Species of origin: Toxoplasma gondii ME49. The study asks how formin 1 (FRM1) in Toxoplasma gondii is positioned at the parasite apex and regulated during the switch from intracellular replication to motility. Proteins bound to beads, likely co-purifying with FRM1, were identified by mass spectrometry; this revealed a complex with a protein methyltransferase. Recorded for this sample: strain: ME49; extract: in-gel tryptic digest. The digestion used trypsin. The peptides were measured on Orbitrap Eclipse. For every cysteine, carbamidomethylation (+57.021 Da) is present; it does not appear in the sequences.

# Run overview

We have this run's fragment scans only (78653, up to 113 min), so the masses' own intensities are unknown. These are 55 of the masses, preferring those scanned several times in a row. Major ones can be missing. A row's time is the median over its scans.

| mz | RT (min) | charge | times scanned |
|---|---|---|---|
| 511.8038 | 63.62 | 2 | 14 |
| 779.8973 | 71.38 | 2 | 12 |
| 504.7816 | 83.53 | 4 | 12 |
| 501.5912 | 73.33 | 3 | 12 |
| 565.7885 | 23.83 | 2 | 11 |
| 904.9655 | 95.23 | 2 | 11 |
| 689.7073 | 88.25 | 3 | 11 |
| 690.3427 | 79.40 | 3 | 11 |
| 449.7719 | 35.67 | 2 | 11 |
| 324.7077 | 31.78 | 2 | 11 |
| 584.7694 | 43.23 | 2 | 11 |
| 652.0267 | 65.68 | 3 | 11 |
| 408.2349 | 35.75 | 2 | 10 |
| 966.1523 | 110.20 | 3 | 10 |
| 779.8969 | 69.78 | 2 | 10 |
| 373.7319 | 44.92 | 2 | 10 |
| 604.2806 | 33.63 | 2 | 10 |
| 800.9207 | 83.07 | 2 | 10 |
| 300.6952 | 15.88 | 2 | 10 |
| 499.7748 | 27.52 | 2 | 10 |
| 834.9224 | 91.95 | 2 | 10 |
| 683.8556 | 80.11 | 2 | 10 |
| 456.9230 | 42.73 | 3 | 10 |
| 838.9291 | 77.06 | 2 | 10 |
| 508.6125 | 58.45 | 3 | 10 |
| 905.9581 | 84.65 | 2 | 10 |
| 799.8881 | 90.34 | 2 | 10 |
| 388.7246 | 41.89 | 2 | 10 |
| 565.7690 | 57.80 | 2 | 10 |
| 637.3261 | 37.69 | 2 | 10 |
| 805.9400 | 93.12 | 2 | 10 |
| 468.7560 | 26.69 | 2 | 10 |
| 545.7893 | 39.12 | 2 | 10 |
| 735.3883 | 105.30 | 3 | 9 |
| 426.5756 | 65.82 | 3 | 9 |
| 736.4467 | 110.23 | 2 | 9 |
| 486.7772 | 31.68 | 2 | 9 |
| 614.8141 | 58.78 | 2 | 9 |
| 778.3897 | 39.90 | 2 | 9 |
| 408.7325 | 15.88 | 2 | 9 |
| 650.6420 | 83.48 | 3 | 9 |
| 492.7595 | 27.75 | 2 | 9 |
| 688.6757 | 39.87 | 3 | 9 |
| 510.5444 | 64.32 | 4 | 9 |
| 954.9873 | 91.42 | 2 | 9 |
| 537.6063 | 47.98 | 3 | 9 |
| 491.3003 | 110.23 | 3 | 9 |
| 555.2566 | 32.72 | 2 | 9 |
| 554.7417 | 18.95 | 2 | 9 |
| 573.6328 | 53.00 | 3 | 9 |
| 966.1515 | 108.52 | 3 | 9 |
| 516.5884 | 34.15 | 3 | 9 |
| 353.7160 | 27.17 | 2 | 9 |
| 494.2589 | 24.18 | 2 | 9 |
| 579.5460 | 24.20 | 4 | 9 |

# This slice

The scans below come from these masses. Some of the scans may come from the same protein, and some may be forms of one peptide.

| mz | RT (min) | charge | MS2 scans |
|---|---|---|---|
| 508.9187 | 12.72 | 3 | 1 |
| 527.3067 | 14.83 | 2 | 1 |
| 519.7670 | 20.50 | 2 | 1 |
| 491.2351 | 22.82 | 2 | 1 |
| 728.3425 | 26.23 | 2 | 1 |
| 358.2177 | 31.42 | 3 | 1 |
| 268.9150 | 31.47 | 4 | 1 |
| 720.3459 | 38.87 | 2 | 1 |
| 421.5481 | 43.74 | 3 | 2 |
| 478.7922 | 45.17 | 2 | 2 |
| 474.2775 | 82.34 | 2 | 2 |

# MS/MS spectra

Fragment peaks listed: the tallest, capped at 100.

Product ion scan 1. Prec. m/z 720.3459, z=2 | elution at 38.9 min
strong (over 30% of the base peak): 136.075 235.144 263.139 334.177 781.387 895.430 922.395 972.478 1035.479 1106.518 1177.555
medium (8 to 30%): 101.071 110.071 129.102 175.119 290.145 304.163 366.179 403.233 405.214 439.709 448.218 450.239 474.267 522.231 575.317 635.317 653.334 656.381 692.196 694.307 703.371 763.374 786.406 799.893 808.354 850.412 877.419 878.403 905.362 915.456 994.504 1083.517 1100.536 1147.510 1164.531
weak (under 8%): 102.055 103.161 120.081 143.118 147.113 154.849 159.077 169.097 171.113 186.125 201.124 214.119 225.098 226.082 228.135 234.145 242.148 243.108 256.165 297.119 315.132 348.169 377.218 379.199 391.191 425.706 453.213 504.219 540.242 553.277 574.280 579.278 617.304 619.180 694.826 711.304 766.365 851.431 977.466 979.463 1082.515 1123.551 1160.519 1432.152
Interpreted peaks: 102.055 -> Imm-E | 129.102 -> y1-18 | 136.075 -> Imm-Y | 143.118 -> int(VA-28) | 147.113 -> y1 | 171.113 -> int(VA) | 228.135 -> int(IN) | 235.144 -> a2 | 242.148 -> int(VAA) | 256.165 -> int(AAI) | 263.139 -> b2 | 334.177 -> b3 | 377.218 -> a4 | 379.199 -> y3 | 405.214 -> b4 | 450.239 -> y4 | 579.278 -> y5 | 694.307 -> y6 | 808.354 -> y7 | 905.362 -> y8-17 | 922.395 -> y8 | 1035.479 -> y9 | 1106.518 -> y10 | 1160.519 -> y11-17 | 1177.555 -> y11
Peptide: YVAAINNDEATMK
Match probability: 0.99
Not ruled out: none found
Source protein: Phosphodiesterase (TGME49_280410, A0A125YZR8)
Further peaks fit a co-eluting peptide: EVHSSIQNVQGEM(ox)QTALDR/3 at m/z 720.01, with 175.119 -> y1 | 290.145 -> y2 | 366.179 -> b3 | 403.233 -> y3 | 453.213 -> b4 | 474.267 -> y4 | 540.242 -> b5 | 575.317 -> y5 | 703.371 -> y6 | 781.387 -> b7 | 850.412 -> y7 | 895.430 -> b8 | 1164.531 -> y10

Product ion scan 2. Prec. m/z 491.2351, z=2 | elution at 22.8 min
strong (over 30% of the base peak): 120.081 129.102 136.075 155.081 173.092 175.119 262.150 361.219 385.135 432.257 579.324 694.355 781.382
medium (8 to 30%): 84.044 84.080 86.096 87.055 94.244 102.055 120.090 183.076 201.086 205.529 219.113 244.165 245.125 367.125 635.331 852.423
Interpreted peaks: 84.044 -> Imm-E-18 | 102.055 -> a1 | 120.081 -> Imm-F | 173.092 -> a2 | 175.119 -> y1 | 183.076 -> b2-18 | 201.086 -> b2 | 219.113 -> int(FA) | 245.125 -> y2-17 | 262.150 -> y2 | 361.219 -> y3 | 385.135 -> b4-18 | 432.257 -> y4 | 579.324 -> y5 | 694.355 -> y6 | 781.382 -> y7 | 852.423 -> y8
Peptide: EASDFAVSR
Match probability: 0.99
Not ruled out: none found
Source protein: Phosphodiesterase (TGME49_280410, A0A125YZR8)

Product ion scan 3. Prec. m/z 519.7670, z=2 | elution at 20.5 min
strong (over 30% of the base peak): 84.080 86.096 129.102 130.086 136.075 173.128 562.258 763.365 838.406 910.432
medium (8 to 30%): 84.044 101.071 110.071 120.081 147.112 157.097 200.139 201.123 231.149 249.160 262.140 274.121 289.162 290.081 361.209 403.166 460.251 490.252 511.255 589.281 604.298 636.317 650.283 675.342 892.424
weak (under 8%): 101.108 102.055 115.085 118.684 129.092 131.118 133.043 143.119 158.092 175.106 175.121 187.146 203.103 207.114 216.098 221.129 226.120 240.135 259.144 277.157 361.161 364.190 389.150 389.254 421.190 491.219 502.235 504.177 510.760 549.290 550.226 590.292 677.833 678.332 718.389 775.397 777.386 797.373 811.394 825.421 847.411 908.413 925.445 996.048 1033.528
Interpreted peaks: 84.044 -> Imm-E-18 | 84.080 -> Imm-K-17 | 86.096 -> Imm-L/I | 101.108 -> a1 | 102.055 -> Imm-E | 120.081 -> Imm-F | 129.102 -> y1-18 | 130.086 -> y1-17 | 133.043 -> Imm-C(cam) | 147.112 -> y1 | 259.144 -> b2-17 | 262.140 -> y2 | 361.209 -> y3 | 389.150 -> int(CEV) | 389.254 -> b3 | 403.166 -> int(LCE) | 421.190 -> int(FLC) | 490.252 -> y4 | 502.235 -> int(LCEV) | 504.177 -> int(CEVD) | 510.760 -> precursor-18^2 | 511.255 -> precursor-17^2 | 549.290 -> b4 | 650.283 -> y5 | 678.332 -> b5 | 763.365 -> y6 | 777.386 -> b6 | 892.424 -> b7 | 910.432 -> y7
Peptide: KFLCEVDK
Match probability: 0.99
Not ruled out: none found
Source protein: Phosphodiesterase (TGME49_280410, A0A125YZR8)

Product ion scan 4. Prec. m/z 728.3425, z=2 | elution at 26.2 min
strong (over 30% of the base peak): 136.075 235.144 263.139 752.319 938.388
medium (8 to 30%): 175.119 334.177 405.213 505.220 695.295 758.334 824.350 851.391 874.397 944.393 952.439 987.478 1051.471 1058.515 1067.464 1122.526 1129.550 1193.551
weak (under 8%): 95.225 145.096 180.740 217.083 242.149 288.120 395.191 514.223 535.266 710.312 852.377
Relative to scan 1, the neutral mass is about 15.99 Da heavier. Recurring here: scan 1's b2, b3 and b4. Shifted by that mass: that scan's y3 to 395.191, y6 to 710.312, y7 to 824.350, y8 to 938.388, y9 to 1051.471.
Interpreted peaks: 136.075 -> Imm-Y | 235.144 -> a2 | 242.149 -> int(VAA) | 263.139 -> b2 | 334.177 -> b3 | 395.191 -> y3 | 405.213 -> b4 | 710.312 -> y6 | 824.350 -> y7 | 874.397 -> y8-64 | 938.388 -> y8 | 987.478 -> y9-64 | 1051.471 -> y9 | 1058.515 -> y10-64 | 1122.526 -> y10 | 1129.550 -> y11-64 | 1193.551 -> y11
Peptide: YVAAINNDEATM(ox)K
Match probability: 0.99
Not ruled out: none found
Source protein: Phosphodiesterase (TGME49_280410, A0A125YZR8)

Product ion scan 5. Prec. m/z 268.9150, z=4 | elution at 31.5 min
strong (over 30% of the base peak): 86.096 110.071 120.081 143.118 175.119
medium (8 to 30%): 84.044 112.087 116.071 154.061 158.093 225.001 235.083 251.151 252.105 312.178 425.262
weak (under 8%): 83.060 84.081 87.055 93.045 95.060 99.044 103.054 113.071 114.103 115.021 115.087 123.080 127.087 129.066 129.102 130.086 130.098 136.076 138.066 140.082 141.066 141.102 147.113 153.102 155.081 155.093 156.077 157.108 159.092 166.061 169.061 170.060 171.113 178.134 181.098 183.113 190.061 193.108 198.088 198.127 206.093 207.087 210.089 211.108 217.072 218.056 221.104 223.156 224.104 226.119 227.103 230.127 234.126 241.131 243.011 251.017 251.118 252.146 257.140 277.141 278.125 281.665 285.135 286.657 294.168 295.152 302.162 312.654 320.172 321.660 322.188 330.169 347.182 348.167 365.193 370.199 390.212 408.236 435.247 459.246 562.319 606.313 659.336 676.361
Interpreted peaks: 86.096 -> Imm-L/I | 87.055 -> Imm-N | 110.071 -> Imm-H | 112.087 -> Imm-R-17 | 143.118 -> a2 | 153.102 -> b2-18 | 157.108 -> y1-18 | 158.093 -> y1-17 | 171.113 -> b2 | 175.119 -> y1 | 223.156 -> int(HL-28) | 251.151 -> int(HL) | 281.665 -> y4^2 | 294.168 -> y2-18 | 295.152 -> y2-17 | 312.178 -> y2 | 330.169 -> y5-17^2 | 365.193 -> int(LNH) | 408.236 -> y3-17 | 425.262 -> y3 | 562.319 -> y4 | 659.336 -> y5-17 | 676.361 -> y5
Peptide: LGLLNHLHR
Match probability: 0.99
Not ruled out: none found
Source protein: Phosphodiesterase (TGME49_280410, A0A125YZR8)

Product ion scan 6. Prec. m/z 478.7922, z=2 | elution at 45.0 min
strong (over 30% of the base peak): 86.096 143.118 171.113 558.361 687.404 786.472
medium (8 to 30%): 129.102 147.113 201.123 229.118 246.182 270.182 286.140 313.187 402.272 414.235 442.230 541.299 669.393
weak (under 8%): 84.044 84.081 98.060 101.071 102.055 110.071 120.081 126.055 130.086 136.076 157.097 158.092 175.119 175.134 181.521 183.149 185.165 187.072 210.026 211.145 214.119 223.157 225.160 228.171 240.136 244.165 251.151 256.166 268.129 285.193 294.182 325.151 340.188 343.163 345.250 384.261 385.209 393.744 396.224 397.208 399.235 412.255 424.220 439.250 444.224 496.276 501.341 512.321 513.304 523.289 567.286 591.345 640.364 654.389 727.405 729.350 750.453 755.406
Interpreted peaks: 84.044 -> Imm-E-18 | 84.081 -> Imm-K-17 | 86.096 -> Imm-L/I | 102.055 -> Imm-E | 129.102 -> y1-18 | 130.086 -> y1-17 | 143.118 -> a2 | 147.113 -> y1 | 157.097 -> int(GV) | 171.113 -> b2 | 187.072 -> int(EG) | 201.123 -> int(VE-28) | 214.119 -> int(GVG) | 228.171 -> y2-18 | 229.118 -> int(VE) | 246.182 -> y2 | 256.166 -> int(VGV) | 268.129 -> int(VEG-18) | 270.182 -> b3 | 286.140 -> int(VEG) | 313.187 -> int(GVGV) | 343.163 -> int(EGVG) | 345.250 -> y3 | 384.261 -> y4-18 | 385.209 -> int(VEGV) | 393.744 -> y8^2 | 402.272 -> y4 | 501.341 -> y5 | 558.361 -> y6 | 669.393 -> y7-18 | 687.404 -> y7 | 786.472 -> y8
Peptide: GIVEGVGVVK
Match probability: 0.99
Not ruled out: none found
Source protein: Phosphodiesterase (TGME49_280410, A0A125YZR8)

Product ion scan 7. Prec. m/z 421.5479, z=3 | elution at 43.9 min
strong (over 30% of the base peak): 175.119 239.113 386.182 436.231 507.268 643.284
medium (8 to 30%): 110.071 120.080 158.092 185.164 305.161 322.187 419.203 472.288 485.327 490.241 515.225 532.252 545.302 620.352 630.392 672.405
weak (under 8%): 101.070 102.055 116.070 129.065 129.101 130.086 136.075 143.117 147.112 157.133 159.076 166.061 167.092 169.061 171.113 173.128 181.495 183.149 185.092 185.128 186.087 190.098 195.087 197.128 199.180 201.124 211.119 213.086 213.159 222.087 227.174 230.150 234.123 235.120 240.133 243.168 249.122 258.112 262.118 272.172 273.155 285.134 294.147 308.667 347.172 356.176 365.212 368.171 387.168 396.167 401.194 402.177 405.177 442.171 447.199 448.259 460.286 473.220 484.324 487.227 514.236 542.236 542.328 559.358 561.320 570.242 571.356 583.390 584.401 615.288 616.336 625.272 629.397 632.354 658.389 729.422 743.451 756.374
Interpreted peaks: 101.070 -> Imm-Q | 102.055 -> Imm-E | 110.071 -> Imm-H | 120.080 -> Imm-F | 157.133 -> int(IA-28) | 158.092 -> y1-17 | 175.119 -> y1 | 185.128 -> int(IA) | 186.087 -> int(AN) | 211.119 -> a2 | 234.123 -> int(NF-28) | 239.113 -> b2 | 262.118 -> int(NF) | 285.134 -> int(HF) | 305.161 -> y2-17 | 322.187 -> y2 | 368.171 -> b3-18 | 386.182 -> b3 | 387.168 -> int(FEQ-18) | 405.177 -> int(FEQ) | 419.203 -> y3-17 | 436.231 -> y3 | 487.227 -> a4 | 490.241 -> y4-17 | 507.268 -> y4 | 515.225 -> b4 | 542.236 -> int(HFEQ) | 615.288 -> a5 | 620.352 -> y5 | 625.272 -> b5-18 | 643.284 -> b5 | 756.374 -> b6
Peptide: THFEQIANFR
Match probability: 0.99
Not ruled out: none found
Source protein: Phosphodiesterase (TGME49_280410, A0A125YZR8)

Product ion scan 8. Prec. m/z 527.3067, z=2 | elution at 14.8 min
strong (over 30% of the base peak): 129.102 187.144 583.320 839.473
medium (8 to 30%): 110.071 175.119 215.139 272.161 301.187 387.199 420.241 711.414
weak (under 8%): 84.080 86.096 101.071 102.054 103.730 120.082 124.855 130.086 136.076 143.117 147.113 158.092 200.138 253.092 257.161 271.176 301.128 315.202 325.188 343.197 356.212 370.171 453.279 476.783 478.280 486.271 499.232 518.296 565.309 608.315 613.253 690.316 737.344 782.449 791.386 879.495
Interpreted peaks: 84.080 -> Imm-K-17 | 86.096 -> Imm-L/I | 158.092 -> y1-17 | 175.119 -> y1 | 187.144 -> a2 | 200.138 -> int(AK) | 215.139 -> b2 | 257.161 -> int(GAK) | 272.161 -> b3 | 315.202 -> a4 | 325.188 -> b4-18 | 343.197 -> b4 | 356.212 -> y6^2 | 370.171 -> y3-17 | 387.199 -> y3 | 420.241 -> y8^2 | 453.279 -> b5-18 | 476.783 -> y9^2 | 486.271 -> y4 | 518.296 -> precursor-18^2 | 565.309 -> y5-18 | 583.320 -> y5 | 711.414 -> y6 | 782.449 -> y7 | 839.473 -> y8 | 879.495 -> b9
Peptide: TIGAKPVPDR
Match probability: 0.99
Not ruled out: none found
Source protein: Phosphodiesterase (TGME49_280410, A0A125YZR8)

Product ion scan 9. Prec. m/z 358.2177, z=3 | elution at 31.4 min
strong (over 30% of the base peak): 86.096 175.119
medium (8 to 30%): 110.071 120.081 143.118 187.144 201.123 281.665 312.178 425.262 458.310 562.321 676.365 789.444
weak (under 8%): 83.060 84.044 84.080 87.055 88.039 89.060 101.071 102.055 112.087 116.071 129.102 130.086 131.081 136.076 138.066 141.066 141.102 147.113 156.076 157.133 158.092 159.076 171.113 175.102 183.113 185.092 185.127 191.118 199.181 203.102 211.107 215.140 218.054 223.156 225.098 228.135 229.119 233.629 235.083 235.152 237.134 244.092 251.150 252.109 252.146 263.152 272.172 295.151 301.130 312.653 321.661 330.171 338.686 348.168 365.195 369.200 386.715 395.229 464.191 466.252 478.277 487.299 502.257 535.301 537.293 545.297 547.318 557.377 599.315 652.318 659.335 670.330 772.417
The same neutral mass as scan 5, in a different charge state and at about the same time. Shared peaks include that scan's b2, y1, y2, y3, y4, y4^2 and y5.
Interpreted peaks: 86.096 -> Imm-L/I | 87.055 -> Imm-N | 110.071 -> Imm-H | 112.087 -> Imm-R-17 | 143.118 -> a2 | 158.092 -> y1-17 | 171.113 -> b2 | 175.119 -> y1 | 223.156 -> int(HL-28) | 228.135 -> int(LN) | 251.150 -> int(HL) | 252.109 -> int(NH) | 281.665 -> y4^2 | 295.151 -> y2-17 | 312.178 -> y2 | 330.171 -> y5-17^2 | 338.686 -> y5^2 | 365.195 -> int(LNH) | 386.715 -> y6-17^2 | 395.229 -> y6^2 | 425.262 -> y3 | 478.277 -> int(LLNH) | 545.297 -> y4-17 | 562.321 -> y4 | 659.335 -> y5-17 | 676.365 -> y5 | 772.417 -> y6-17 | 789.444 -> y6
Peptide: LGLLNHLHR
Match probability: 0.99
Not ruled out: none found
Source protein: Phosphodiesterase (TGME49_280410, A0A125YZR8)

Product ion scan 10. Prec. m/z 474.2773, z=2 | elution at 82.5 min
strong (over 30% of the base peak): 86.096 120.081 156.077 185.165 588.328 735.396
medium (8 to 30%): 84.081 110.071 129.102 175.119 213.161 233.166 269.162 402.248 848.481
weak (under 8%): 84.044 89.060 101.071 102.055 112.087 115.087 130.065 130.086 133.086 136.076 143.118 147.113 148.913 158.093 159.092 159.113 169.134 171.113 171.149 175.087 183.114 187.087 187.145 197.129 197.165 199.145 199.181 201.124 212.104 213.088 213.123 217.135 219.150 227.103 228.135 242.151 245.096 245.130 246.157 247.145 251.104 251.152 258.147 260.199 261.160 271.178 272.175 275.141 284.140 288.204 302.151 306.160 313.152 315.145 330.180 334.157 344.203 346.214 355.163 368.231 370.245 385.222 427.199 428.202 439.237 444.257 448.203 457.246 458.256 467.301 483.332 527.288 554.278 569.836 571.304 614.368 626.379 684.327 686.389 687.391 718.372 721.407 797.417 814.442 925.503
Interpreted peaks: 86.096 -> Imm-L/I | 112.087 -> Imm-R-17 | 120.081 -> Imm-F | 158.093 -> y1-17 | 159.092 -> Imm-W | 175.119 -> y1 | 185.165 -> a2 | 213.161 -> b2 | 228.135 -> int(NL) | 233.166 -> int(LF-28) | 261.160 -> int(LF) | 271.178 -> y2-17 | 288.204 -> y2 | 306.160 -> int(FW-28) | 334.157 -> int(FW) | 385.222 -> y3-17 | 402.248 -> y3 | 448.203 -> int(FWN) | 571.304 -> y4-17 | 588.328 -> y4 | 718.372 -> y5-17 | 735.396 -> y5 | 848.481 -> y6
Peptide: VLFWNLR
Match probability: 0.99
Not ruled out: none found
Source protein: Phosphodiesterase (TGME49_280410, A0A125YZR8)

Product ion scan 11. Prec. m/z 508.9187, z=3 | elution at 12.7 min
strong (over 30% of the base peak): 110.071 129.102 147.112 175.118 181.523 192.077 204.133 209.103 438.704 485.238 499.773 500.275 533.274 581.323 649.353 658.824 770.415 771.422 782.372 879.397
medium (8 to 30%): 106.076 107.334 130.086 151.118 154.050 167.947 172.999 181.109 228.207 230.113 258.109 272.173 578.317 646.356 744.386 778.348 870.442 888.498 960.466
Interpreted peaks: 110.071 -> Imm-H | 129.102 -> y1-18 | 130.086 -> y1-17 | 147.112 -> y1 | 181.109 -> a2 | 204.133 -> y2 | 209.103 -> b2 | 258.109 -> int(AEG) | 438.704 -> b9^2 | 485.238 -> y15^3 | 578.317 -> y6 | 649.353 -> y7 | 658.824 -> y14^2 | 960.466 -> y10
Peptide: AHAEGVSSHASSISGK
Match probability: 0.90
Not ruled out: none found
Source protein: Phosphodiesterase (TGME49_280410, A0A125YZR8)

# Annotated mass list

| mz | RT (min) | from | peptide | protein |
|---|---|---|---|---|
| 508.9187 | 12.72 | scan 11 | AHAEGVSSHASSISGK | Phosphodiesterase (A0A125YZR8) |
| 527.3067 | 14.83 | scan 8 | TIGAKPVPDR | Phosphodiesterase (A0A125YZR8) |
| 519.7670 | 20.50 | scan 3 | KFLCEVDK | Phosphodiesterase (A0A125YZR8) |
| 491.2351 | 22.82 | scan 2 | EASDFAVSR | Phosphodiesterase (A0A125YZR8) |
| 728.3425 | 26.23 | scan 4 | YVAAINNDEATM(ox)K | Phosphodiesterase (A0A125YZR8) |
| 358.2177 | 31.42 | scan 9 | LGLLNHLHR | Phosphodiesterase (A0A125YZR8) |
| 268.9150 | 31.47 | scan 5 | LGLLNHLHR | Phosphodiesterase (A0A125YZR8) |
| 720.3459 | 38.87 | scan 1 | YVAAINNDEATMK | Phosphodiesterase (A0A125YZR8) |
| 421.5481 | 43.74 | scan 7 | THFEQIANFR | Phosphodiesterase (A0A125YZR8) |
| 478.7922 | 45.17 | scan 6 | GIVEGVGVVK | Phosphodiesterase (A0A125YZR8) |
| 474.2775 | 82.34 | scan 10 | VLFWNLR | Phosphodiesterase (A0A125YZR8) |

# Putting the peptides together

- Scans 1, 2, 3, 4, 5, 6, 7, 8, 9, 10 and 11: 9 peptides of Phosphodiesterase (TGME49_280410, A0A125YZR8). These scans cover residues 145-160, 208-217, 267-276, 374-386, 616-622, 718-726, 798-805, 899-907 and 928-937 of its 1085 residues.